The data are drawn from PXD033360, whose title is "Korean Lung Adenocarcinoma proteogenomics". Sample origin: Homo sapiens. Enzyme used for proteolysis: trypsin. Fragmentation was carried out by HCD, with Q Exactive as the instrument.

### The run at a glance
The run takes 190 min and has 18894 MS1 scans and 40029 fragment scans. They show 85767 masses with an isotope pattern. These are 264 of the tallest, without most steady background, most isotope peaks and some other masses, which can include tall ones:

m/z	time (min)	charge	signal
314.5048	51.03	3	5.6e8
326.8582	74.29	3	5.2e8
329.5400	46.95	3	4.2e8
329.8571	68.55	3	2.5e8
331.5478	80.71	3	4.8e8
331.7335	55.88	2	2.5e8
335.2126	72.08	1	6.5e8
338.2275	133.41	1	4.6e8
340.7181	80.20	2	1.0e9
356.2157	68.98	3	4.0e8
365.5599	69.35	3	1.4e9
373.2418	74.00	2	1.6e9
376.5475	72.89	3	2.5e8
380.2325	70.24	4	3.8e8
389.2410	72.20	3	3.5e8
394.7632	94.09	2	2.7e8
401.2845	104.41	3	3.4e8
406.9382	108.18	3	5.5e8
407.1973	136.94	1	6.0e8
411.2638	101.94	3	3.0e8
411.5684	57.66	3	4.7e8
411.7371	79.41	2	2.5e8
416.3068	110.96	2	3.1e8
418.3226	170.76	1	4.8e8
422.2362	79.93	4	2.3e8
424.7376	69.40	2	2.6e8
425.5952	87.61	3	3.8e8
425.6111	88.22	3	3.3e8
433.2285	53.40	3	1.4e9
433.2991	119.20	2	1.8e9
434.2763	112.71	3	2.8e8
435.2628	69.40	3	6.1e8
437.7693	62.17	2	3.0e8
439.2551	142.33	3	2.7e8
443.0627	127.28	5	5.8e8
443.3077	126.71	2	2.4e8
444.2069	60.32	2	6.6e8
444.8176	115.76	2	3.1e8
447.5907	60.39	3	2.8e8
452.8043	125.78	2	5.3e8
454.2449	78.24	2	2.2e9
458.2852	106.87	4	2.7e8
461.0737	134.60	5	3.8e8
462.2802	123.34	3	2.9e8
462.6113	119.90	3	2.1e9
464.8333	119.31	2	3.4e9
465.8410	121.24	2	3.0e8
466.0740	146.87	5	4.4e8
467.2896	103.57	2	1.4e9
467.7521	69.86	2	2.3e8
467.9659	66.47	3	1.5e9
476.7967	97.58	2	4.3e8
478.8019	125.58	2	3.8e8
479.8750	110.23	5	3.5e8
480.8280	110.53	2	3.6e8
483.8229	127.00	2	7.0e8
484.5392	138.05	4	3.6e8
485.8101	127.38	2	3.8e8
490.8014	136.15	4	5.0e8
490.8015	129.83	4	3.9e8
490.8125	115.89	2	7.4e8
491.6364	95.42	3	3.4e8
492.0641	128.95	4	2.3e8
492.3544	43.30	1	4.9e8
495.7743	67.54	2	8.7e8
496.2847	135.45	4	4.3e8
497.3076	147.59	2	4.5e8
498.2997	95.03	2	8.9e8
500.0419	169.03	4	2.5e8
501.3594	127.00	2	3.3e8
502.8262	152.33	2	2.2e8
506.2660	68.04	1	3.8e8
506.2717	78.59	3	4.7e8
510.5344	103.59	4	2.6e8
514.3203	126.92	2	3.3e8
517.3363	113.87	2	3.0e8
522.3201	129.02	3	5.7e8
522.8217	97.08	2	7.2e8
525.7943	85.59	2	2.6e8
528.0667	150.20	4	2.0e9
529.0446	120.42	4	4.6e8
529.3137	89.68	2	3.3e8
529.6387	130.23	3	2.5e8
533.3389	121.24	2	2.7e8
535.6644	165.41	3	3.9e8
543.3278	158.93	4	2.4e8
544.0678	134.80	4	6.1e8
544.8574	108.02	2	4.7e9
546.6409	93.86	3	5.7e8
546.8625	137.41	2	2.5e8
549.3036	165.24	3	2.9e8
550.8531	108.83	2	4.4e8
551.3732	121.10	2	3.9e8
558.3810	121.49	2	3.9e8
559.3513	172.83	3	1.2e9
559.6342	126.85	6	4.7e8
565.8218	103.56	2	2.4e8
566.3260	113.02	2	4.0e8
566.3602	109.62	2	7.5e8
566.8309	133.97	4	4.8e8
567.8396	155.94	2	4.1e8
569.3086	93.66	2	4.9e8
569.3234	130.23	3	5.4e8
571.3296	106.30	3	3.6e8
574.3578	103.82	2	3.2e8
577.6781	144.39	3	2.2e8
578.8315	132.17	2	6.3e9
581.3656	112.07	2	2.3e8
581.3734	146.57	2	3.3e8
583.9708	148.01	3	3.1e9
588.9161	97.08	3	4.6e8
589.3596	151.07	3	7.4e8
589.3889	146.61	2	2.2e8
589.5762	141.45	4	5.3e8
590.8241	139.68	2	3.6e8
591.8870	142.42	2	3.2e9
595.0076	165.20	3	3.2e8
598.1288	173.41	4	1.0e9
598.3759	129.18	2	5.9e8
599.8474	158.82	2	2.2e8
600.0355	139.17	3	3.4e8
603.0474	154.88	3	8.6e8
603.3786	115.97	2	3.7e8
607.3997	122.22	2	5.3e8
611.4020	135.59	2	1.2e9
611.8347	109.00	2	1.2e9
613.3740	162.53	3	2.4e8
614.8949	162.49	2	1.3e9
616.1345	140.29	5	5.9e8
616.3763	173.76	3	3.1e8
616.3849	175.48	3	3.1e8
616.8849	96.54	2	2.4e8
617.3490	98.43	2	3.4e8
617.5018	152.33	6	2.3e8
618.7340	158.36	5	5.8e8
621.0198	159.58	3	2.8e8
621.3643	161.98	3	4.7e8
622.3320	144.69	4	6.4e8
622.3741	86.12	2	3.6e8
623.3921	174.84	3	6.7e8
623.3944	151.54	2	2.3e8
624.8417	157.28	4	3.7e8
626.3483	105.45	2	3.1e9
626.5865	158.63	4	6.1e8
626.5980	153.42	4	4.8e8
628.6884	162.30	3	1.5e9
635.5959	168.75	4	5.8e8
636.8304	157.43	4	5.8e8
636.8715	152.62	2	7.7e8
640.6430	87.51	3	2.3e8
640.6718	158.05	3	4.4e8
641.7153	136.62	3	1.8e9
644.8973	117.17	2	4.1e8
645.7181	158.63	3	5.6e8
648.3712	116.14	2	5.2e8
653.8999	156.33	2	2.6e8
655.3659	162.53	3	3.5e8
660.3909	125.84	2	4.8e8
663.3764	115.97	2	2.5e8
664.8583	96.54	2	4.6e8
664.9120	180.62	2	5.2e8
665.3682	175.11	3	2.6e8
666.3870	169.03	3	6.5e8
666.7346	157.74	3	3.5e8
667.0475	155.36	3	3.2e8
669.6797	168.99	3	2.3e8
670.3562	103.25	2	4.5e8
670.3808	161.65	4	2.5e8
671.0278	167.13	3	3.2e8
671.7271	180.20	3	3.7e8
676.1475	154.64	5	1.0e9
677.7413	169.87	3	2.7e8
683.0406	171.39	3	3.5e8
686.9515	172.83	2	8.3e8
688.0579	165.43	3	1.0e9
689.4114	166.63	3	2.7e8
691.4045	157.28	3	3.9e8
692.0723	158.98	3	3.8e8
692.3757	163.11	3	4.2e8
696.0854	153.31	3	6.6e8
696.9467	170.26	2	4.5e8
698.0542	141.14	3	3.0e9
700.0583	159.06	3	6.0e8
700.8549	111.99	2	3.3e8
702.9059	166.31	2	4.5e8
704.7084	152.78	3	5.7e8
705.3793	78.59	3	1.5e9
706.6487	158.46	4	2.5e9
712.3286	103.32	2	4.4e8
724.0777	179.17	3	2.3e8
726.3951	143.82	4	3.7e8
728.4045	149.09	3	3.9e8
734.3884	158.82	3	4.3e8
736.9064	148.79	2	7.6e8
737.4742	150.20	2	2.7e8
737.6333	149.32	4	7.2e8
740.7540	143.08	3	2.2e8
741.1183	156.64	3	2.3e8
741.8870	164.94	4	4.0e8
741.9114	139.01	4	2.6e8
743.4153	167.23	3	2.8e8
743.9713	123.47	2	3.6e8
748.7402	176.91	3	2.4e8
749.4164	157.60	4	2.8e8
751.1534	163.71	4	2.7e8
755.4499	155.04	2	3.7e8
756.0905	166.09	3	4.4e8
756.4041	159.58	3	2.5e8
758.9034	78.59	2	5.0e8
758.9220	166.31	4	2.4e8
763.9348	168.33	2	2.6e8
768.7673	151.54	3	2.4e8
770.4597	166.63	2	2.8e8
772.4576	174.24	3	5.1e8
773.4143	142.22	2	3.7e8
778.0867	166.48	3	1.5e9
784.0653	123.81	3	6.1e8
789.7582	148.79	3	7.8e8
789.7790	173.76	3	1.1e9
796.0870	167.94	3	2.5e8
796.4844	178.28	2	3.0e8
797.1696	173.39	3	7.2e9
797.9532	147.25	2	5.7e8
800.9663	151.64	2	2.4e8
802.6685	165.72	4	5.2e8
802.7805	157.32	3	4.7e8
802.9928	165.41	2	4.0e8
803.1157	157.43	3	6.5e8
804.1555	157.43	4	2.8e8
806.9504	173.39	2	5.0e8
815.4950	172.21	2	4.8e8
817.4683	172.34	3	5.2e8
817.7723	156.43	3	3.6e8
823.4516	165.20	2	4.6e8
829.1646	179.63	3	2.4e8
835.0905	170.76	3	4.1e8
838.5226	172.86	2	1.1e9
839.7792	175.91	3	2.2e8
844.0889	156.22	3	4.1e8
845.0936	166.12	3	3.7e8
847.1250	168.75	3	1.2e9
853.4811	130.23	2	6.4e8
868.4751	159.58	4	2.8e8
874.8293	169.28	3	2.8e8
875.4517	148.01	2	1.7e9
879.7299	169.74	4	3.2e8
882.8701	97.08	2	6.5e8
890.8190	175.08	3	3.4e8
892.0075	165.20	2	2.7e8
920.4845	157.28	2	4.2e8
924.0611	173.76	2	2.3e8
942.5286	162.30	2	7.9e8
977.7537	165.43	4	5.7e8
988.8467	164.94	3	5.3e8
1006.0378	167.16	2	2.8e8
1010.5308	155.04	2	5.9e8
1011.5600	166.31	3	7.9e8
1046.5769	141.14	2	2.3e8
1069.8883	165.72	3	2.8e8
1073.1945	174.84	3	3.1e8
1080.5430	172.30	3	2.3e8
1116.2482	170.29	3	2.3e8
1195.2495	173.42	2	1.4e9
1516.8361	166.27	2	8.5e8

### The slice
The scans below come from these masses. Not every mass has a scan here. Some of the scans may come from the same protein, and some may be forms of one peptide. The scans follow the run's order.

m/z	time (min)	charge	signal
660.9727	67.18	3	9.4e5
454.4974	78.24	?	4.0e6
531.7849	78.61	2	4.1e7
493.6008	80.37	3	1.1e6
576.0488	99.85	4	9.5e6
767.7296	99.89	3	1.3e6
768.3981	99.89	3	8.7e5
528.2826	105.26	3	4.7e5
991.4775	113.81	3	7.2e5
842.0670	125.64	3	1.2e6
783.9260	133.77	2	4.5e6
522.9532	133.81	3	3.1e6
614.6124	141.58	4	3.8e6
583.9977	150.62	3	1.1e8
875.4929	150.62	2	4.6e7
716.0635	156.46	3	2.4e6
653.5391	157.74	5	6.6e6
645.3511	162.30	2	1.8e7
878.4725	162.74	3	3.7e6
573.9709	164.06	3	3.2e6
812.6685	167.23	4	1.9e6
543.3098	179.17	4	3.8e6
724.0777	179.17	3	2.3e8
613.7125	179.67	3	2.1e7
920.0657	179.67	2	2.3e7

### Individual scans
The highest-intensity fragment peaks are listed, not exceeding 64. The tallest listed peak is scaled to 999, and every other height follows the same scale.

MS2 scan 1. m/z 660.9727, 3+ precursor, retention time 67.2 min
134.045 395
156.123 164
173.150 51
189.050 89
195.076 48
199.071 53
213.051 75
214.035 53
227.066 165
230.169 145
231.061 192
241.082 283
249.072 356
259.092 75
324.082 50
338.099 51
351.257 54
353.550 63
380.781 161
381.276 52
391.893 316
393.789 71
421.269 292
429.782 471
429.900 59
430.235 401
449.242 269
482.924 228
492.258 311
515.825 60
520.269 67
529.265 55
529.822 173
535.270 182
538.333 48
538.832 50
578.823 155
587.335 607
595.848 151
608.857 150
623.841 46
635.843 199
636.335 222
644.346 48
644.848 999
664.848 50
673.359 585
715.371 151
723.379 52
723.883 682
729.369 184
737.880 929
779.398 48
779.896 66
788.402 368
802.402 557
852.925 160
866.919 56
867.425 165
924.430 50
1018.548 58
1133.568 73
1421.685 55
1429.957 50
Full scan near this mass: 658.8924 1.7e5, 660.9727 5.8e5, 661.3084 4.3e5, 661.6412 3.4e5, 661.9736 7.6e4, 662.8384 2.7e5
Annotated peaks: 134.05 = y1 | 249.07 = y2 | 429.78 = b3++ | 529.82 = b5++ | 587.34 = b6++ | 644.85 = b7++ | 673.36 = b8++ | 737.88 = b9++ | 802.40 = b10++ | 866.92 = b11++ | 924.43 = b12++ | 231.06 = y2-H2O | 421.27 = b3-NH3++ | 578.82 = b6-NH3++ | 635.84 = b7-H2O++ | 636.34 = b7-NH3++ | 664.85 = b8-NH3++ | 729.37 = b9-NH3++ | 241.08 = EE-H2O internal | 259.09 = EE internal | 230.17 = cleaved tag
Ranked matches: {"[+229.1629]-K[+229.1629]RDAEDDGEEEDD": "very high"}
Source protein: Acidic leucine-rich nuclear phosphoprotein 32 family member E (ANP32E, Q9BTT0)

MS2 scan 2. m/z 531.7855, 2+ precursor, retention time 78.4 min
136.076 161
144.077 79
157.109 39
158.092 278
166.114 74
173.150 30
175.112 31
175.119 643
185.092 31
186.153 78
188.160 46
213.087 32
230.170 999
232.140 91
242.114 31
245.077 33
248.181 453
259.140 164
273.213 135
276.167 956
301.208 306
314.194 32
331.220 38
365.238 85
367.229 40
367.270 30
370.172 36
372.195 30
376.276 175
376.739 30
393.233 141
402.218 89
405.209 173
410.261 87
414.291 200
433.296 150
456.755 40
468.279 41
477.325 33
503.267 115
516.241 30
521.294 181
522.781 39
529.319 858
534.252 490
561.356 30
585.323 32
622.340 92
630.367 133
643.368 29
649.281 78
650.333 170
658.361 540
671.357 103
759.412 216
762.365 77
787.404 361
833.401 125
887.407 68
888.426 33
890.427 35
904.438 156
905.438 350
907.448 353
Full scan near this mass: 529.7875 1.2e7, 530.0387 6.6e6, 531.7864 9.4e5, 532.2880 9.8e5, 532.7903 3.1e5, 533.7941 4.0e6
Annotated peaks: 175.12 = y1 | 276.17 = y2 | 405.21 = y3 | 534.25 = y4 | 649.28 = y5 | 762.37 = y6 | 301.21 = b1 | 414.29 = b2 | 529.32 = b3 | 658.36 = b4 | 787.40 = b5 | 157.11 = y1-H2O | 158.09 = y1-NH3 | 259.14 = y2-NH3 | 516.24 = y4-H2O | 273.21 = a1 | 630.37 = a4 | 759.41 = a5 | 522.78 = p-H2O++ | 245.08 = DE internal | 230.17 = cleaved tag
Ranked matches: {"[+229.1629]-ALDEETR": "very high"}
Source protein: Myosin-11 (MYH11, P35749) (or a close relative)

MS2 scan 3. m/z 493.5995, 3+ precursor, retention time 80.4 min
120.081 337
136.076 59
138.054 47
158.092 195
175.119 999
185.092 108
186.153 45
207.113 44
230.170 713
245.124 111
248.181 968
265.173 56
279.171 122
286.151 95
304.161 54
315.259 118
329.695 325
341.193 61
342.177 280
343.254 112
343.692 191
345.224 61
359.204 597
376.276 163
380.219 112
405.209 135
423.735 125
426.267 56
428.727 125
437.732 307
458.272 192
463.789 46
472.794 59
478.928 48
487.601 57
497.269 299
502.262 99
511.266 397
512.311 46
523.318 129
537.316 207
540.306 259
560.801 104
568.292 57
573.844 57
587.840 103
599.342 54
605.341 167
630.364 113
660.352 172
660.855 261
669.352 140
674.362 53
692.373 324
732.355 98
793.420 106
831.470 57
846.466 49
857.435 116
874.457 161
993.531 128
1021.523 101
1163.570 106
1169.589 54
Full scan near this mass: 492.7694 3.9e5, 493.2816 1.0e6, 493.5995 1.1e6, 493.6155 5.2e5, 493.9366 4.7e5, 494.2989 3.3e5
Annotated peaks: 175.12 = y1 | 359.20 = y3 | 458.27 = y4 | 605.34 = y5 | 692.37 = y6 | 793.42 = y7 | 279.17 = b3++ | 343.69 = b4++ | 874.46 = b6 | 437.73 = b6++ | 1021.52 = b7 | 511.27 = b7++ | 560.80 = b8++ | 158.09 = y1-NH3 | 245.12 = y2-NH3 | 341.19 = y3-H2O | 342.18 = y3-NH3 | 674.36 = y6-H2O | 426.27 = b2-NH3 | 540.31 = b3-NH3 | 669.35 = b4-NH3 | 857.44 = b6-NH3 | 428.73 = b6-H2O++ | 502.26 = b7-H2O++ | 846.47 = a6 | 993.53 = a7 | 487.60 = p-H2O+++ | 185.09 = PS internal | 120.08 = Imm-F | 230.17 = cleaved tag
Ranked matches: {"[+229.1629]-RGNETSFVPSR": "very high"}
Source protein: Myosin-11 (MYH11, P35749)

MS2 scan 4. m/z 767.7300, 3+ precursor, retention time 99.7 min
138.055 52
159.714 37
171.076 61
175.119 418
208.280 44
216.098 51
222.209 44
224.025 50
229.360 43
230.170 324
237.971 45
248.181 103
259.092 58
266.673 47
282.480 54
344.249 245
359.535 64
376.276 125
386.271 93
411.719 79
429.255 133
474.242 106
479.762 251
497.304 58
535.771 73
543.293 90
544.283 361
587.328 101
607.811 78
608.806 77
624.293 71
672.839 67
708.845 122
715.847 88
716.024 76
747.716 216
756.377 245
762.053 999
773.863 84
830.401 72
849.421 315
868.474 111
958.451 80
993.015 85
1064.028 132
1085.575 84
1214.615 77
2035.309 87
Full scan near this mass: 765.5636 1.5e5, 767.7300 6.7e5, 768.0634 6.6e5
Annotated peaks: 175.12 = y1 | 474.24 = y4 | 587.33 = y5 | 479.76 = y8++ | 544.28 = y9++ | 608.81 = y10++ | 708.85 = y12++ | 958.45 = y16++ | 386.27 = b1 | 1085.58 = b7 | 543.29 = b7++ | 1214.62 = b8 | 607.81 = b8++ | 715.85 = b10++ | 1064.03 = b16++ | 535.77 = y9-NH3++ | 497.30 = b2-NH3 | 868.47 = b5-NH3 | 849.42 = b12-NH3++ | 762.05 = p-NH3+++ | 216.10 = SQ internal | 259.09 = EE internal | 230.17 = cleaved tag
Ranked matches: {"[+229.1629]-RQLEEAEEESQRINANR": "very high"}
Source protein: Myosin-11 (MYH11, P35749)

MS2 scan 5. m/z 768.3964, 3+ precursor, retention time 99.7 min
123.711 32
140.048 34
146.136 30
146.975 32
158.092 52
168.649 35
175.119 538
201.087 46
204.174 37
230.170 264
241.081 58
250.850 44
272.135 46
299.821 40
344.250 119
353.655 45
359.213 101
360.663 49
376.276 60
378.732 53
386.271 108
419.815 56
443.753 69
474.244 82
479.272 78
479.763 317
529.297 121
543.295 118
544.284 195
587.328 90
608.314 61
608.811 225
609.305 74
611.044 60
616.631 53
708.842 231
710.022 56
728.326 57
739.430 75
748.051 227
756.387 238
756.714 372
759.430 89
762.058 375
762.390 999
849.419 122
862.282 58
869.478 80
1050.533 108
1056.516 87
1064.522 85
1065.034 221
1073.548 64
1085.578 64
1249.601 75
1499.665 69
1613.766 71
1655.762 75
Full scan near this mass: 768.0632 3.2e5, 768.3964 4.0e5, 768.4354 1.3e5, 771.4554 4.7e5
Annotated peaks: 175.12 = y1 | 474.24 = y4 | 587.33 = y5 | 479.76 = y8++ | 544.28 = y9++ | 608.81 = y10++ | 708.84 = y12++ | 386.27 = b1 | 378.73 = b4++ | 1085.58 = b7 | 543.30 = b7++ | 158.09 = y1-NH3 | 272.14 = y2-NH3 | 739.43 = b4-NH3 | 849.42 = b12-NH3++ | 762.06 = p-NH3+++ | 230.17 = cleaved tag | 762.39 = p-NH3+++ iso1
Ranked matches: {"[+229.1629]-RQLEEAEEESQRINANR picked at isotope +2": "very high"}
Source protein: Myosin-11 (MYH11, P35749)

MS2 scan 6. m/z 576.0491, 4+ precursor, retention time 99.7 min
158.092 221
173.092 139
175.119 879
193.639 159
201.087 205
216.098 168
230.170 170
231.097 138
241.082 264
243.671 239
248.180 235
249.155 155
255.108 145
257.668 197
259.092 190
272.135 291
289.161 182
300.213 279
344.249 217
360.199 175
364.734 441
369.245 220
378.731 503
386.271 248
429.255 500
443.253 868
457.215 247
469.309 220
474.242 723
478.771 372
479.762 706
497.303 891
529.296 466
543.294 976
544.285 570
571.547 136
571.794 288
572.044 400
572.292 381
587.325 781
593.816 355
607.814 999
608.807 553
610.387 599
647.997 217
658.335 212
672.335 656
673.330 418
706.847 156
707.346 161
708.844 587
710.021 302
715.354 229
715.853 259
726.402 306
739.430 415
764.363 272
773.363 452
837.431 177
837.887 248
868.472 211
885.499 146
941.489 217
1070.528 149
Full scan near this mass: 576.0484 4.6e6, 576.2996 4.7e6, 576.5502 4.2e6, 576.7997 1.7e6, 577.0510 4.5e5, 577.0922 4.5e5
The same neutral mass as scan 4, at another charge and at about the same time. The peaks in common include that scan's b10++, y1, y4, y5, y8++, y9++, y10++ and y12++.
Annotated peaks: 175.12 = y1 | 289.16 = y2 | 360.20 = y3 | 474.24 = y4 | 587.33 = y5 | 479.76 = y8++ | 544.29 = y9++ | 608.81 = y10++ | 673.33 = y11++ | 708.84 = y12++ | 773.36 = y13++ | 837.89 = y14++ | 386.27 = b1 | 193.64 = b1++ | 257.67 = b2++ | 378.73 = b4++ | 885.50 = b5 | 443.25 = b5++ | 478.77 = b6++ | 543.29 = b7++ | 607.81 = b8++ | 672.34 = b9++ | 715.85 = b10++ | 572.29 = b12+++ | 648.00 = b14+++ | 158.09 = y1-NH3 | 272.14 = y2-NH3 | 457.22 = y4-NH3 | 726.40 = y6-NH3 | 941.49 = y8-NH3 | 1070.53 = y9-NH3 | 764.36 = y13-H2O++ | 497.30 = b2-NH3 | 249.16 = b2-NH3++ | 610.39 = b3-NH3 | 739.43 = b4-NH3 | 868.47 = b5-NH3 | 706.85 = b10-H2O++ | 571.55 = p-H2O++++ | 571.79 = p-NH3++++ | 173.09 = EA-CO internal | 201.09 = EA internal | 216.10 = SQ internal | 231.10 = EE-CO internal | 241.08 = EE-H2O internal | 259.09 = EE internal | 230.17 = cleaved tag | 572.04 = p-NH3++++ iso1 | 707.35 = b10-H2O++ iso1
Ranked matches: {"[+229.1629]-RQLEEAEEESQRINANR": "very high"}
Source protein: Myosin-11 (MYH11, P35749)

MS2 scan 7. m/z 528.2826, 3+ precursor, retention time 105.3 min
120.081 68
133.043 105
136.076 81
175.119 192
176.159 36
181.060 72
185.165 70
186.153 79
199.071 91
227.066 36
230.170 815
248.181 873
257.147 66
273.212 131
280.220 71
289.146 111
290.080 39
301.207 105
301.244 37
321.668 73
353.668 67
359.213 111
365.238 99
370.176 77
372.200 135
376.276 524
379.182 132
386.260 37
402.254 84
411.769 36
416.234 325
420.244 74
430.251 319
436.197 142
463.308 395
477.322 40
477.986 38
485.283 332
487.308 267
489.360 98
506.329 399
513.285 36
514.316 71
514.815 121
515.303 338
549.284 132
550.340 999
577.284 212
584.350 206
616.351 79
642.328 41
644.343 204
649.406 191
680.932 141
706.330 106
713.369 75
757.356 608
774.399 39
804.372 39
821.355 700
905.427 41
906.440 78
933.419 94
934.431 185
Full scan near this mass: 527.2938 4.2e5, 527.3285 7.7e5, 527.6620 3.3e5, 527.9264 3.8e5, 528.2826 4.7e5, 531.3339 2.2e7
Annotated peaks: 376.28 = y1 | 463.31 = y2 | 550.34 = y3 | 649.41 = y4 | 301.21 = b1 | 430.25 = b2 | 577.28 = b3 | 706.33 = b4 | 821.36 = b5 | 934.43 = b6 | 513.29 = b3-CH4SO | 642.33 = b4-CH4SO | 757.36 = b5-CH4SO | 273.21 = a1 | 402.25 = a2 | 906.44 = a6 | 230.17 = cleaved tag
Ranked matches: {"[+229.1629]-AEM[+15.9949]EDLVSSK[+229.1629]": "very high"}
Source protein: Myosin-11 (MYH11, P35749)

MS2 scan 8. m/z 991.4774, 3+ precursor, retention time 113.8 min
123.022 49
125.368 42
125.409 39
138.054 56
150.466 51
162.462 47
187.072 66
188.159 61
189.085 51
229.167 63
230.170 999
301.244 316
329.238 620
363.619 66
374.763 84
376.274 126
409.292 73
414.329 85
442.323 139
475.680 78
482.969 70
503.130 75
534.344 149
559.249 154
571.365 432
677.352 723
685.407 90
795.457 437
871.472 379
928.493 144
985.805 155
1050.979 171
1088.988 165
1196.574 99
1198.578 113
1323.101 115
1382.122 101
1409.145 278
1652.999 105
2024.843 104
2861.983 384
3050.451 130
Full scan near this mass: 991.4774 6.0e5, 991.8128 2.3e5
Annotated peaks: 376.27 = y1 | 534.34 = y3 | 795.46 = y5 | 677.35 = y10++ | 1050.98 = y17++ | 329.24 = b1 | 442.32 = b2 | 571.37 = b3 | 685.41 = b4 | 871.47 = b6 | 928.49 = b7 | 1088.99 = b18++ | 301.24 = a1 | 414.33 = a2 | 187.07 = AD internal | 230.17 = cleaved tag
Ranked matches: {"[+229.1629]-VIENADGSEEETDTRDADFNGTK[+229.1629] picked at isotope +1": "high"}
Source protein: Myosin-11 (MYH11, P35749)

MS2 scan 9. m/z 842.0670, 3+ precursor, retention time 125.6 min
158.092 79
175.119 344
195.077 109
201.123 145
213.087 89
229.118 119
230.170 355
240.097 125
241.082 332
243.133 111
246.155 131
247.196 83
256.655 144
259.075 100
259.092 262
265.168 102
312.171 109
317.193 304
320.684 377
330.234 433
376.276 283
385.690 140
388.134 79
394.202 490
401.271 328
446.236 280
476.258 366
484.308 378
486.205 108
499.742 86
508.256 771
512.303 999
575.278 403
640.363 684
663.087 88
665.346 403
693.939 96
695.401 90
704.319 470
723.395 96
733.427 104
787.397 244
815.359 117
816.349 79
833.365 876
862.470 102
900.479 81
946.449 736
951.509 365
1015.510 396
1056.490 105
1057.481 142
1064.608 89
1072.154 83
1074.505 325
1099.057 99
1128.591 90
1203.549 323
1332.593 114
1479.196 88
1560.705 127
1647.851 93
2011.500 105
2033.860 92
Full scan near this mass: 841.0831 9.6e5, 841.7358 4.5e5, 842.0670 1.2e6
Annotated peaks: 175.12 = y1 | 246.16 = y2 | 317.19 = y3 | 446.24 = y4 | 575.28 = y5 | 704.32 = y6 | 833.37 = y7 | 946.45 = y8 | 1074.51 = y9 | 1203.55 = y10 | 1332.59 = y11 | 1560.71 = y13 | 158.09 = y1-NH3 | 815.36 = y7-H2O | 1056.49 = y9-H2O | 1057.48 = y9-NH3 | 512.30 = b3-CH4SO | 640.36 = b4-CH4SO | 787.40 = b5-CH4SO | 900.48 = b6-CH4SO | 1015.51 = b7-CH4SO | 1128.59 = b8-CH4SO | 388.13 = EEE internal | 230.17 = cleaved tag
Ranked matches: {"[+229.1629]-M[+15.9949]AQQM[+15.9949]LDLEEQLEEEEAAR": "very high"}
Source protein: Myosin-11 (MYH11, P35749)

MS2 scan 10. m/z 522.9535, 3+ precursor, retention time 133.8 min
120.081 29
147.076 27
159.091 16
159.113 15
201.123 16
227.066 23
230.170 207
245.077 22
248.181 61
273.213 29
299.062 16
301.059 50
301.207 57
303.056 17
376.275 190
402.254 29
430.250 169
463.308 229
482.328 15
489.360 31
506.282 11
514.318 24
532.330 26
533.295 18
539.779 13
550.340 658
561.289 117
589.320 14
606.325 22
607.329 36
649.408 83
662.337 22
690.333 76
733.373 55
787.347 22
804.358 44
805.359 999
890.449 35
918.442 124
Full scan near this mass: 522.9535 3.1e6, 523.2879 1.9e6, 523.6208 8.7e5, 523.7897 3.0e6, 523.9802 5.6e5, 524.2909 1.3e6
Against scan 7, this peptide measures about 15.99 Da lighter. The peaks in common include that scan's b1, b2, y1, y2, y3 and y4. Shifted by that mass: that scan's b3 to 561.29, b4 to 690.33, b5 to 805.36, b6 to 918.44.
Annotated peaks: 376.28 = y1 | 463.31 = y2 | 550.34 = y3 | 649.41 = y4 | 301.21 = b1 | 430.25 = b2 | 561.29 = b3 | 690.33 = b4 | 805.36 = b5 | 918.44 = b6 | 532.33 = y3-H2O | 787.35 = b5-H2O | 273.21 = a1 | 402.25 = a2 | 533.30 = a3 | 662.34 = a4 | 890.45 = a6 | 227.07 = ED-H2O internal | 245.08 = ED internal | 230.17 = cleaved tag
Ranked matches: {"[+229.1629]-AEMEDLVSSK[+229.1629]": "very high"}
Source protein: Myosin-11 (MYH11, P35749)

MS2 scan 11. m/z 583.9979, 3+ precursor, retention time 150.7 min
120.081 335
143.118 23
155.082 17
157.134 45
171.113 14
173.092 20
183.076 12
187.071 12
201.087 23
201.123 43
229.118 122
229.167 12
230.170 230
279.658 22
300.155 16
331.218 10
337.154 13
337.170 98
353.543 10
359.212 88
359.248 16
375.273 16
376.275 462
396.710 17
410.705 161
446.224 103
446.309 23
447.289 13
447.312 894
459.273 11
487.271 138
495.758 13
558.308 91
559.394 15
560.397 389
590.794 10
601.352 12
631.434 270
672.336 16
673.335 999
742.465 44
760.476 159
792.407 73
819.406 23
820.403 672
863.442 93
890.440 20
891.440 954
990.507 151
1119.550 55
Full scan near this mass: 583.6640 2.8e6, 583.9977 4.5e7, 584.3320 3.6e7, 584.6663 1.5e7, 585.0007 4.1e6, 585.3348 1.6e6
Annotated peaks: 376.28 = y1 | 447.31 = y2 | 560.40 = y3 | 631.43 = y4 | 760.48 = y5 | 359.21 = b1 | 487.27 = b2 | 558.31 = b3 | 673.34 = b4 | 820.40 = b5 | 891.44 = b6 | 990.51 = b7 | 1119.55 = b8 | 359.25 = y1-NH3 | 742.47 = y5-H2O | 331.22 = a1 | 459.27 = a2 | 792.41 = a5 | 863.44 = a6 | 143.12 = AV-CO internal | 171.11 = AV internal | 173.09 = EA-CO internal | 183.08 = EA-H2O internal | 187.07 = AD internal | 201.09 = EA internal | 201.12 = VE-CO internal | 229.12 = VE internal | 300.16 = AVE internal | 120.08 = Imm-F | 230.17 = cleaved tag
Ranked matches: {"[+229.1629]-EQADFAVEALAK[+229.1629]": "very high"}
Source protein: Myosin-11 (MYH11, P35749) (or a close relative)

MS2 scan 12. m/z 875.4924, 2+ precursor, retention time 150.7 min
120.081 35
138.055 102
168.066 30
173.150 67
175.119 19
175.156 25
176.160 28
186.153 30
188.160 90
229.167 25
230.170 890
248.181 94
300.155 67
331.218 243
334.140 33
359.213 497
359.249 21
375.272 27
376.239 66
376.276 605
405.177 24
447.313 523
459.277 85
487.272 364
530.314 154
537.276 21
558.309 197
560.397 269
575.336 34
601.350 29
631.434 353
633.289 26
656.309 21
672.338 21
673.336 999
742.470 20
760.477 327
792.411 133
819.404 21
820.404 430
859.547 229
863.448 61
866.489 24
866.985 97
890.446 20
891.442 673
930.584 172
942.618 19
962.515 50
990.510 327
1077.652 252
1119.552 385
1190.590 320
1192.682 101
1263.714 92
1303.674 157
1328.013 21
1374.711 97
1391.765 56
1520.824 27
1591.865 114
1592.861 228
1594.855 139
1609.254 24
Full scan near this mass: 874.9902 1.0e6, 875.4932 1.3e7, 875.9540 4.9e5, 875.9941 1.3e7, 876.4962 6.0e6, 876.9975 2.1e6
The same neutral mass as scan 11, at another charge and at about the same time. Recurring here: scan 11's b6, b7, b8, y1, y2, y3, y4 and y5.
Annotated peaks: 376.28 = y1 | 447.31 = y2 | 560.40 = y3 | 631.43 = y4 | 760.48 = y5 | 859.55 = y6 | 930.58 = y7 | 1077.65 = y8 | 1192.68 = y9 | 1263.71 = y10 | 1391.77 = y11 | 359.21 = b1 | 487.27 = b2 | 558.31 = b3 | 673.34 = b4 | 820.40 = b5 | 891.44 = b6 | 990.51 = b7 | 1119.55 = b8 | 1190.59 = b9 | 1303.67 = b10 | 1374.71 = b11 | 359.25 = y1-NH3 | 742.47 = y5-H2O | 656.31 = b4-NH3 | 331.22 = a1 | 459.28 = a2 | 530.31 = a3 | 792.41 = a5 | 863.45 = a6 | 962.52 = a7 | 866.49 = p-H2O++ | 866.99 = p-NH3++ | 300.16 = AVE internal | 334.14 = ADF internal | 405.18 = ADFA internal | 120.08 = Imm-F | 230.17 = cleaved tag
Ranked matches: {"[+229.1629]-EQADFAVEALAK[+229.1629]": "very high"}
Source protein: Myosin-11 (MYH11, P35749) (or a close relative)

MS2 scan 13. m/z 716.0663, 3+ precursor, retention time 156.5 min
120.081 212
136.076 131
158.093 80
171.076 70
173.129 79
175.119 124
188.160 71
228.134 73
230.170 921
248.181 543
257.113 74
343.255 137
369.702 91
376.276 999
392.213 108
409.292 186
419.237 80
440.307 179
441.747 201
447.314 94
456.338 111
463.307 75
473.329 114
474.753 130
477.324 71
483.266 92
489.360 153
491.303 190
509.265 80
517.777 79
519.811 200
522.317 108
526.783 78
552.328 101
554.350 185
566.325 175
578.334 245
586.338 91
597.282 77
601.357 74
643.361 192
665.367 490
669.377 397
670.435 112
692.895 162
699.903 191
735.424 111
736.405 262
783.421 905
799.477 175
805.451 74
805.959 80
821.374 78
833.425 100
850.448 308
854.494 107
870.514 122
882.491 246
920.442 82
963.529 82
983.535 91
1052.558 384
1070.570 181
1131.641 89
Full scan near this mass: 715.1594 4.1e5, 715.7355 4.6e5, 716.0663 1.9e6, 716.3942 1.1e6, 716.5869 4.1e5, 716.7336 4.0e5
Annotated peaks: 376.28 = y1 | 491.30 = y2 | 578.33 = y3 | 665.37 = y4 | 736.41 = y5 | 850.45 = y6 | 963.53 = y7 | 440.31 = b2 | 554.35 = b3 | 669.38 = b4 | 783.42 = b5 | 882.49 = b6 | 983.54 = b7 | 1070.57 = b8 | 833.43 = y6-NH3 | 1052.56 = b8-H2O | 854.49 = a6 | 228.13 = LN internal | 230.17 = cleaved tag
Ranked matches: {"[+229.1629]-PLNDNVTSLLNASSDK[+229.1629]": "very high"}
Source protein: Myosin-11 (MYH11, P35749)

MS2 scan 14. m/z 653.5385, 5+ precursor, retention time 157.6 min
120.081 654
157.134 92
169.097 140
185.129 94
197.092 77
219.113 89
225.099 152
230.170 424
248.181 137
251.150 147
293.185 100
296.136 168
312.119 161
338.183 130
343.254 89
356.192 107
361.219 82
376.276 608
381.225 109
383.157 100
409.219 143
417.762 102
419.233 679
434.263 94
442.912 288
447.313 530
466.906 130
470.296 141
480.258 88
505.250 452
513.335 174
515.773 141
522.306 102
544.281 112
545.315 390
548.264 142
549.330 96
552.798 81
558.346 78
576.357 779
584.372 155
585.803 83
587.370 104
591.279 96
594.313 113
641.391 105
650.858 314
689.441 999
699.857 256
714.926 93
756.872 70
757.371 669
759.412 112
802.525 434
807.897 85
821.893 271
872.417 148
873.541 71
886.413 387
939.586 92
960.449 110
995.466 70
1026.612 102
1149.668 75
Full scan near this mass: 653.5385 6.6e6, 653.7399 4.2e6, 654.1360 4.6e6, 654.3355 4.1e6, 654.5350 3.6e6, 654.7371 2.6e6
Annotated peaks: 376.28 = y1 | 447.31 = y2 | 576.36 = y3 | 689.44 = y4 | 802.53 = y5 | 939.59 = y6 | 470.30 = y6++ | 1026.61 = y7 | 549.33 = y8++ | 641.39 = y10++ | 714.93 = y11++ | 343.25 = b1 | 545.32 = b3 | 759.41 = b5 | 515.77 = b7++ | 544.28 = b8++ | 558.35 = y3-H2O | 157.13 = AL-CO internal | 185.13 = AL internal | 219.11 = FA internal | 225.10 = SH internal | 251.15 = HL internal | 296.14 = ASH internal | 338.18 = SHL internal | 409.22 = LASH internal | 120.08 = Imm-F | 230.17 = cleaved tag
Ranked matches: {"[+229.1629]-LSDVDRDGM[+15.9949]LDDEEFALASHLIEAK[+229.1629]": "very high"}
Source protein: EH domain-containing protein 2 (EHD2, Q9NZN4)

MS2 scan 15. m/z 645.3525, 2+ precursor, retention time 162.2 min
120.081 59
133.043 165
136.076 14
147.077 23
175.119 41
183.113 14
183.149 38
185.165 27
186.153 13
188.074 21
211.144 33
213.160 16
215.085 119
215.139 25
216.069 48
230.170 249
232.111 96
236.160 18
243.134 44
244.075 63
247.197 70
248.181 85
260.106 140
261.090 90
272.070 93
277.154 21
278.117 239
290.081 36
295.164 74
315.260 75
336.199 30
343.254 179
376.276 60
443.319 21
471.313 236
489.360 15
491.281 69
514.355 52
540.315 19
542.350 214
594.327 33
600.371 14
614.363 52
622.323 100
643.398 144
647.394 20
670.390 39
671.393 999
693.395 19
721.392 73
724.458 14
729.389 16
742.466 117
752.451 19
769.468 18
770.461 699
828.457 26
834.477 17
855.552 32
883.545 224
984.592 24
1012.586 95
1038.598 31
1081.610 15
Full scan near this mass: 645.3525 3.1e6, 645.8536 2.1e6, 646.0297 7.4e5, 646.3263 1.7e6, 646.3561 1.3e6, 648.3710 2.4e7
Annotated peaks: 278.12 = y2 | 343.25 = b1 | 471.31 = b2 | 542.35 = b3 | 671.39 = b4 | 770.46 = b5 | 883.55 = b6 | 1012.59 = b7 | 260.11 = y2-H2O | 752.45 = b5-H2O | 315.26 = a1 | 443.32 = a2 | 514.36 = a3 | 643.40 = a4 | 742.47 = a5 | 855.55 = a6 | 984.59 = a7 | 185.17 = VL-CO internal | 213.16 = VL internal | 215.14 = LE-CO internal | 243.13 = LE internal | 272.07 = EC[+57.0215]-H2O internal | 290.08 = EC[+57.0215] internal | 133.04 = Imm-C(cam) | 230.17 = cleaved tag
Ranked matches: {"[+229.1629]-LQAEVLEC[+57.0215]V": "very high"}
Source protein: Adenine phosphoribosyltransferase (APRT, P07741)

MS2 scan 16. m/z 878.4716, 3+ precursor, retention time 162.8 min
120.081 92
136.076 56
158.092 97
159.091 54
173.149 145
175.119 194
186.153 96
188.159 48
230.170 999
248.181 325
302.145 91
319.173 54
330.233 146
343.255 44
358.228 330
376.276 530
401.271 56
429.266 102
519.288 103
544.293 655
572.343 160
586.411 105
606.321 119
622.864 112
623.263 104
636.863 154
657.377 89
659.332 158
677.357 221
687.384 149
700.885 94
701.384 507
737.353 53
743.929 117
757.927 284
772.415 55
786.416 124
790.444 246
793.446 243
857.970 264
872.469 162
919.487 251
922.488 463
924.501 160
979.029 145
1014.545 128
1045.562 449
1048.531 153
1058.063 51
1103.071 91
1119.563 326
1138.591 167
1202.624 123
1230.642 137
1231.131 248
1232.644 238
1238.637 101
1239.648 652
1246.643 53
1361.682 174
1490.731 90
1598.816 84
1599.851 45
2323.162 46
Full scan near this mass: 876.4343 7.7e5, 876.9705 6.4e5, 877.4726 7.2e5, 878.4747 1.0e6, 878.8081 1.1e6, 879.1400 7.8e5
Annotated peaks: 175.12 = y1 | 319.17 = y3 | 519.29 = y5 | 606.32 = y6 | 677.36 = y7 | 790.44 = y8 | 919.49 = y9 | 1048.53 = y10 | 1119.56 = y11 | 1232.64 = y12 | 1361.68 = y13 | 1490.73 = y14 | 924.50 = y15++ | 1045.56 = y17++ | 1103.07 = y18++ | 1138.59 = y19++ | 358.23 = b1 | 429.27 = b2 | 544.29 = b3 | 657.38 = b4 | 786.42 = b5 | 572.34 = b6++ | 636.86 = b7++ | 701.38 = b8++ | 757.93 = b9++ | 793.45 = b10++ | 857.97 = b11++ | 922.49 = b12++ | 979.03 = b13++ | 1014.55 = b14++ | 1058.06 = b15++ | 158.09 = y1-NH3 | 302.15 = y3-NH3 | 737.35 = y14-NH3++ | 330.23 = a1 | 401.27 = a2 | 872.47 = p-H2O+++ | 230.17 = cleaved tag
Ranked matches: {"[+229.1629]-QADLEK[+229.1629]EELAEELASSLSGR": "very high"}
Source protein: Myosin-11 (MYH11, P35749)

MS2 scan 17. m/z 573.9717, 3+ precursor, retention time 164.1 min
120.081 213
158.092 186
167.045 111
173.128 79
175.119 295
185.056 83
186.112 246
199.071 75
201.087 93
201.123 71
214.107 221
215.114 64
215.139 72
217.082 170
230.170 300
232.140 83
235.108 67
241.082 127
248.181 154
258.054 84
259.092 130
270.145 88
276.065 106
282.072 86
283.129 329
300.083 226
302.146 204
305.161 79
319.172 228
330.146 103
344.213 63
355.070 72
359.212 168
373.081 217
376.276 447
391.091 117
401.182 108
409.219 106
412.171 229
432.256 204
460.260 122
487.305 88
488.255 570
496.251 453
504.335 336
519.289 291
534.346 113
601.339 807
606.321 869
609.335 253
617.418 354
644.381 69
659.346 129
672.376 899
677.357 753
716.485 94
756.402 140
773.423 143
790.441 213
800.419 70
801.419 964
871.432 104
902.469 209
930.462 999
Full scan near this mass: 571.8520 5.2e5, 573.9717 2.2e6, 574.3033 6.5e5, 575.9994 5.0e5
Relative to scan 16, this peptide measures about 913.50 Da lighter. Recurring here: that scan's y1, y3, y5, y6, y7 and y8.
Annotated peaks: 175.12 = y1 | 232.14 = y2 | 319.17 = y3 | 432.26 = y4 | 519.29 = y5 | 606.32 = y6 | 677.36 = y7 | 790.44 = y8 | 359.21 = b1 | 488.26 = b2 | 601.34 = b3 | 672.38 = b4 | 801.42 = b5 | 930.46 = b6 | 158.09 = y1-NH3 | 215.11 = y2-NH3 | 302.15 = y3-NH3 | 659.35 = y7-H2O | 460.26 = a2 | 644.38 = a4 | 773.42 = a5 | 902.47 = a6 | 173.13 = SL-CO internal | 201.09 = AE internal | 201.12 = SL internal | 241.08 = EE-H2O internal | 259.09 = EE internal | 230.17 = cleaved tag
Ranked matches: {"[+229.1629]-EELAEELASSLSGR": "very high"}
Source protein: Myosin-11 (MYH11, P35749)

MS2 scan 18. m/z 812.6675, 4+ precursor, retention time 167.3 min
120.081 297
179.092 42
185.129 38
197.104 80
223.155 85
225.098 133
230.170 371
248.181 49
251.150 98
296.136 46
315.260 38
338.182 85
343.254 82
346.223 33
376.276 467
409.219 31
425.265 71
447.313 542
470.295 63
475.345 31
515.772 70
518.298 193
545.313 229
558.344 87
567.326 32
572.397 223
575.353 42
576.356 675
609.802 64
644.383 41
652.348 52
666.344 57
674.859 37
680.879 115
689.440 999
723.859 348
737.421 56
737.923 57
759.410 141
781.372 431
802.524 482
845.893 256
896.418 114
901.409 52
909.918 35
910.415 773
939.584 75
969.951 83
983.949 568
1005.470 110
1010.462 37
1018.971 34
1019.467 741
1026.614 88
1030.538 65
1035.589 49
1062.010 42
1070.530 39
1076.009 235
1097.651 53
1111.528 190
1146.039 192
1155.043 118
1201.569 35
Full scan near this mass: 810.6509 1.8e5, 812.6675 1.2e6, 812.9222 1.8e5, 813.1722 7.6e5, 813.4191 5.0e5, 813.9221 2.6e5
Compared with scan 14, the neutral mass is about 16.02 Da lighter. The peaks in common include scan 14's y1, y2, y3, y4, y5, y6, y6++ and y7.
Annotated peaks: 376.28 = y1 | 447.31 = y2 | 576.36 = y3 | 689.44 = y4 | 802.52 = y5 | 939.58 = y6 | 470.30 = y6++ | 1026.61 = y7 | 1097.65 = y8 | 343.25 = b1 | 545.31 = b3 | 644.38 = b4 | 759.41 = b5 | 1030.54 = b7 | 515.77 = b7++ | 609.80 = b9++ | 666.34 = b10++ | 723.86 = b11++ | 781.37 = b12++ | 845.89 = b13++ | 910.42 = b14++ | 983.95 = b15++ | 1019.47 = b16++ | 1076.01 = b17++ | 1111.53 = b18++ | 1155.04 = b19++ | 558.34 = y3-H2O | 1070.53 = b8-NH3 | 1201.57 = b9-NH3 | 901.41 = b14-H2O++ | 1010.46 = b16-H2O++ | 1146.04 = b19-H2O++ | 315.26 = a1 | 185.13 = AL internal | 197.10 = SH-CO internal | 223.16 = HL-CO internal | 225.10 = SH internal | 251.15 = HL internal | 296.14 = ASH internal | 338.18 = SHL internal | 409.22 = LASH internal | 120.08 = Imm-F | 230.17 = cleaved tag
Ranked matches: {"[+229.1629]-LSDVDRDGMLDDEEFALASHLIEAK[+229.1629]": "very high"}
Source protein: EH domain-containing protein 2 (EHD2, Q9NZN4)

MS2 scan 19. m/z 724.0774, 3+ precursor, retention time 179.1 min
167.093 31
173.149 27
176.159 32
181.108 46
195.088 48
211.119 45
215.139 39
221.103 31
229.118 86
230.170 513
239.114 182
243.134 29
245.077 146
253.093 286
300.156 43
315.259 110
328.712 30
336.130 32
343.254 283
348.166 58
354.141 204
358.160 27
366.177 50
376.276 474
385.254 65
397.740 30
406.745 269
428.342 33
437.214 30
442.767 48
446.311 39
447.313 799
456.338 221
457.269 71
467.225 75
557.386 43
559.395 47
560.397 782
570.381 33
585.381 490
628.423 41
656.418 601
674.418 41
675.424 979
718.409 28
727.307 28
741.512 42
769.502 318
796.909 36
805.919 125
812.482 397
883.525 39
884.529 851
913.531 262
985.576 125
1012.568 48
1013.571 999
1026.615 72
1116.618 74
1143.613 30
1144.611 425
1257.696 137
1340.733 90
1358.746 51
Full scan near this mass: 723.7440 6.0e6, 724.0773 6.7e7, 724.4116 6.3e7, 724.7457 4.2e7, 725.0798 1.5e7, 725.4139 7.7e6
Annotated peaks: 376.28 = y1 | 447.31 = y2 | 560.40 = y3 | 675.42 = y4 | 812.48 = y5 | 406.75 = y5++ | 913.53 = y6 | 457.27 = y6++ | 1026.62 = y7 | 343.25 = b1 | 456.34 = b2 | 585.38 = b3 | 656.42 = b4 | 769.50 = b5 | 884.53 = b6 | 1013.57 = b7 | 1144.61 = b8 | 1257.70 = b9 | 1358.75 = b10 | 805.92 = b12++ | 397.74 = y5-H2O++ | 1340.73 = b10-H2O | 796.91 = b12-H2O++ | 315.26 = a1 | 428.34 = a2 | 557.39 = a3 | 628.42 = a4 | 741.51 = a5 | 985.58 = a7 | 1116.62 = a8 | 718.41 = p-NH3+++ | 211.12 = TH-CO internal | 215.14 = LT internal | 221.10 = TH-H2O internal | 229.12 = LD internal | 239.11 = TH internal | 243.13 = LE internal | 245.08 = DE internal | 253.09 = HD internal | 300.16 = ALD internal | 336.13 = THD-H2O internal | 354.14 = THD internal | 358.16 = LDE internal | 366.18 = HDI internal | 437.21 = HDIA internal | 467.23 = LTHD internal | 230.17 = cleaved tag
Ranked matches: {"[+229.1629]-LLEALDEMLTHDIAK[+229.1629]": "very high"}
Source protein: EH domain-containing protein 2 (EHD2, Q9NZN4)

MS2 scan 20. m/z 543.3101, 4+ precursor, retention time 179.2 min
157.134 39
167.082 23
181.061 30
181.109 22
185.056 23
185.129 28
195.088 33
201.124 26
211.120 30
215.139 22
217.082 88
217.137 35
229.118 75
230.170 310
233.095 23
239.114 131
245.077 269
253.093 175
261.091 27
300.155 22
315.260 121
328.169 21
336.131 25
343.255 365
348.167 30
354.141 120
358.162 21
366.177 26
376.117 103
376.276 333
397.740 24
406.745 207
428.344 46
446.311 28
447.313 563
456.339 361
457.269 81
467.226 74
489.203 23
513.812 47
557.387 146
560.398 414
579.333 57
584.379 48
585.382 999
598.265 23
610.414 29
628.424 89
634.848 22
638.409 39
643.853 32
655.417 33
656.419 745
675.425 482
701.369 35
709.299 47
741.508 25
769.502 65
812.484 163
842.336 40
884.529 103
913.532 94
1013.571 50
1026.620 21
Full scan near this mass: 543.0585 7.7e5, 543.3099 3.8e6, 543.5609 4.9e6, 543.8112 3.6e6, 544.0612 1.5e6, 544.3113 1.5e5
Same neutral mass as scan 19, in a different charge state and at about the same time. Recurring here: scan 19's y2, y3, y4, y5, y5++, y6, y6++ and y7.
Annotated peaks: 376.28 = y1 | 447.31 = y2 | 560.40 = y3 | 675.43 = y4 | 812.48 = y5 | 406.75 = y5++ | 913.53 = y6 | 457.27 = y6++ | 1026.62 = y7 | 513.81 = y7++ | 579.33 = y8++ | 643.85 = y9++ | 701.37 = y10++ | 343.26 = b1 | 456.34 = b2 | 585.38 = b3 | 656.42 = b4 | 769.50 = b5 | 884.53 = b6 | 1013.57 = b7 | 397.74 = y5-H2O++ | 634.85 = y9-H2O++ | 638.41 = b4-H2O | 315.26 = a1 | 428.34 = a2 | 557.39 = a3 | 628.42 = a4 | 741.51 = a5 | 157.13 = AL-CO internal | 185.13 = AL internal | 201.12 = LD-CO internal | 211.12 = TH-CO internal | 215.14 = LT internal | 217.08 = DE-CO internal | 229.12 = LD internal | 233.10 = EM-CO internal | 239.11 = TH internal | 245.08 = DE internal | 253.09 = HD internal | 261.09 = EM internal | 300.16 = ALD internal | 336.13 = THD-H2O internal | 354.14 = THD internal | 358.16 = LDE internal | 366.18 = HDI internal | 376.12 = DEM internal | 467.23 = LTHD internal | 489.20 = LDEM internal | 230.17 = cleaved tag
Ranked matches: {"[+229.1629]-LLEALDEMLTHDIAK[+229.1629]": "very high"}
Source protein: EH domain-containing protein 2 (EHD2, Q9NZN4)

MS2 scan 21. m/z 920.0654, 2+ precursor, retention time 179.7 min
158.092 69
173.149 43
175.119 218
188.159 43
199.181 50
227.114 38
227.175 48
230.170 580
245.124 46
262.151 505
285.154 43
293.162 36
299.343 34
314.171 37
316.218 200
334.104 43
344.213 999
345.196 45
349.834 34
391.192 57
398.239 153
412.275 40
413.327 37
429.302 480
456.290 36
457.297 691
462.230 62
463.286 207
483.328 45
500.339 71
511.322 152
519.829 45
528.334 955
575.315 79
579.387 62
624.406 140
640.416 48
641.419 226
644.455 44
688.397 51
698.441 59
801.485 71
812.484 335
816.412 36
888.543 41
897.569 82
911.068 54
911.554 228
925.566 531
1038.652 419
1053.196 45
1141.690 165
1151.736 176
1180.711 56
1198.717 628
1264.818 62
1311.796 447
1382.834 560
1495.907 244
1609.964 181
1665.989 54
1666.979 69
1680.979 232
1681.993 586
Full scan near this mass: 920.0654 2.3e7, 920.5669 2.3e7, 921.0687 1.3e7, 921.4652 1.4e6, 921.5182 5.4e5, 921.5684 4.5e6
Annotated peaks: 175.12 = y1 | 262.15 = y2 | 391.19 = y3 | 462.23 = y4 | 575.32 = y5 | 688.40 = y6 | 801.49 = y7 | 1141.69 = y11 | 1198.72 = y12 | 1311.80 = y13 | 1382.83 = y14 | 1495.91 = y15 | 344.21 = b1 | 457.30 = b2 | 528.33 = b3 | 641.42 = b4 | 698.44 = b5 | 812.48 = b7 | 925.57 = b8 | 1038.65 = b9 | 1151.74 = b10 | 1264.82 = b11 | 158.09 = y1-NH3 | 245.12 = y2-NH3 | 1180.71 = y12-H2O | 316.22 = a1 | 429.30 = a2 | 500.34 = a3 | 897.57 = a8 | 911.07 = p-H2O++ | 911.55 = p-NH3++ | 199.18 = LL-CO internal | 227.18 = LL internal | 285.15 = LGGG internal | 314.17 = LAE internal | 230.17 = cleaved tag
Ranked matches: {"[+229.1629]-NLALGGGLLLLLAESR": "very high"}
Source protein: Surfeit locus protein 4 (SURF4, O15260)

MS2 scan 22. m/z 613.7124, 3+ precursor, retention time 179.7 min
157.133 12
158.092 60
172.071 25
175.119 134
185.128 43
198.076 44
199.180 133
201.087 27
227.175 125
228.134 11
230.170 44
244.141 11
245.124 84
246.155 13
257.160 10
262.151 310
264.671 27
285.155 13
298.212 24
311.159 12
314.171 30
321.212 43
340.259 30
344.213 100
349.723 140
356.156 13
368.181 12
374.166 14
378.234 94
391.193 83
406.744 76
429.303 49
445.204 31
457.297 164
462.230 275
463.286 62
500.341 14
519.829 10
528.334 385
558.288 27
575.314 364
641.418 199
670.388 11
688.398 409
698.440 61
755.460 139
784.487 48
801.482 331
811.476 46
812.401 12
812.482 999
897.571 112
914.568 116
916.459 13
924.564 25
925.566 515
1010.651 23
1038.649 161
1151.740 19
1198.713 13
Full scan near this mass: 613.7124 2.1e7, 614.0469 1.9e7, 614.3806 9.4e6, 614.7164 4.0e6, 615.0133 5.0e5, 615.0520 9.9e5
Same neutral mass as scan 21, in a different charge state and at about the same time. The peaks in common include scan 21's y1, y2, y3, y4, y5, y6, y7 and y12.
Annotated peaks: 175.12 = y1 | 262.15 = y2 | 391.19 = y3 | 462.23 = y4 | 575.31 = y5 | 688.40 = y6 | 801.48 = y7 | 914.57 = y8 | 1198.71 = y12 | 344.21 = b1 | 457.30 = b2 | 528.33 = b3 | 641.42 = b4 | 698.44 = b5 | 755.46 = b6 | 812.48 = b7 | 925.57 = b8 | 1038.65 = b9 | 1151.74 = b10 | 158.09 = y1-NH3 | 244.14 = y2-H2O | 245.12 = y2-NH3 | 374.17 = y3-NH3 | 445.20 = y4-NH3 | 558.29 = y5-NH3 | 670.39 = y6-H2O | 429.30 = a2 | 500.34 = a3 | 784.49 = a7 | 897.57 = a8 | 1010.65 = a9 | 157.13 = LA-CO internal | 172.07 = GGG internal | 185.13 = LA internal | 199.18 = LL-CO internal | 201.09 = AE internal | 227.18 = LL internal | 228.13 = LGG internal | 285.16 = LGGG internal | 298.21 = LAL internal | 314.17 = LAE internal | 340.26 = LLL internal | 230.17 = cleaved tag
Ranked matches: {"[+229.1629]-NLALGGGLLLLLAESR": "very high"}
Source protein: Surfeit locus protein 4 (SURF4, O15260)

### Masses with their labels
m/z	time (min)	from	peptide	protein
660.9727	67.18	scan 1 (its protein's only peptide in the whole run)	[+229.1629]-K[+229.1629]RDAEDDGEEEDD	ANP32E (rests on one peptide)
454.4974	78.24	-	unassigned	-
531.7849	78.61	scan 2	[+229.1629]-ALDEETR	MYH11 (or a close relative)
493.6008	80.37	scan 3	[+229.1629]-RGNETSFVPSR	MYH11
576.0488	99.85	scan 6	[+229.1629]-RQLEEAEEESQRINANR	MYH11
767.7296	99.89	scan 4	[+229.1629]-RQLEEAEEESQRINANR	MYH11
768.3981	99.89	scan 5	[+229.1629]-RQLEEAEEESQRINANR picked at isotope +2	MYH11
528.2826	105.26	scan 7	[+229.1629]-AEM[+15.9949]EDLVSSK[+229.1629]	MYH11
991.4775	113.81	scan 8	[+229.1629]-VIENADGSEEETDTRDADFNGTK[+229.1629] picked at isotope +1	MYH11
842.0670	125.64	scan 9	[+229.1629]-M[+15.9949]AQQM[+15.9949]LDLEEQLEEEEAAR	MYH11
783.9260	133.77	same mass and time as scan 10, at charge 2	[+229.1629]-AEMEDLVSSK[+229.1629]	MYH11
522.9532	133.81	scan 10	[+229.1629]-AEMEDLVSSK[+229.1629]	MYH11
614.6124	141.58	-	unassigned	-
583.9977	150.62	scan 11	[+229.1629]-EQADFAVEALAK[+229.1629]	MYH11 (or a close relative)
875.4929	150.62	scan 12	[+229.1629]-EQADFAVEALAK[+229.1629]	MYH11 (or a close relative)
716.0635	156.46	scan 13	[+229.1629]-PLNDNVTSLLNASSDK[+229.1629]	MYH11
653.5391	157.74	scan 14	[+229.1629]-LSDVDRDGM[+15.9949]LDDEEFALASHLIEAK[+229.1629]	EHD2
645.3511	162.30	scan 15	[+229.1629]-LQAEVLEC[+57.0215]V	APRT
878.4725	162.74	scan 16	[+229.1629]-QADLEK[+229.1629]EELAEELASSLSGR	MYH11
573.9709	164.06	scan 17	[+229.1629]-EELAEELASSLSGR	MYH11
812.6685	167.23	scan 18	[+229.1629]-LSDVDRDGMLDDEEFALASHLIEAK[+229.1629]	EHD2
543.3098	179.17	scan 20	[+229.1629]-LLEALDEMLTHDIAK[+229.1629]	EHD2
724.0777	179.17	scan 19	[+229.1629]-LLEALDEMLTHDIAK[+229.1629]	EHD2
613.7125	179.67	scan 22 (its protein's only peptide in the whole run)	[+229.1629]-NLALGGGLLLLLAESR	SURF4 (rests on one peptide)
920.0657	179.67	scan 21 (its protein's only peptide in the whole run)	[+229.1629]-NLALGGGLLLLLAESR	SURF4 (rests on one peptide)

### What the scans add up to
- Scans 2, 3, 4, 5, 6, 7, 8, 9, 10, 11, 12, 13, 16 and 17: 10 peptides of Myosin-11 (MYH11, P35749). These scans cover residues 415-426, 598-613, 948-966, 1182-1188, 1511-1520, 1705-1724, 1884-1900, 1930-1940 and 1947-1969 of its 1972 residues. 2 of the peptides could also come from a close relative.
- Scans 14, 18, 19 and 20: 2 peptides of EH domain-containing protein 2 (EHD2, Q9NZN4). These scans cover residues 378-392 and 492-516 of its 543 residues.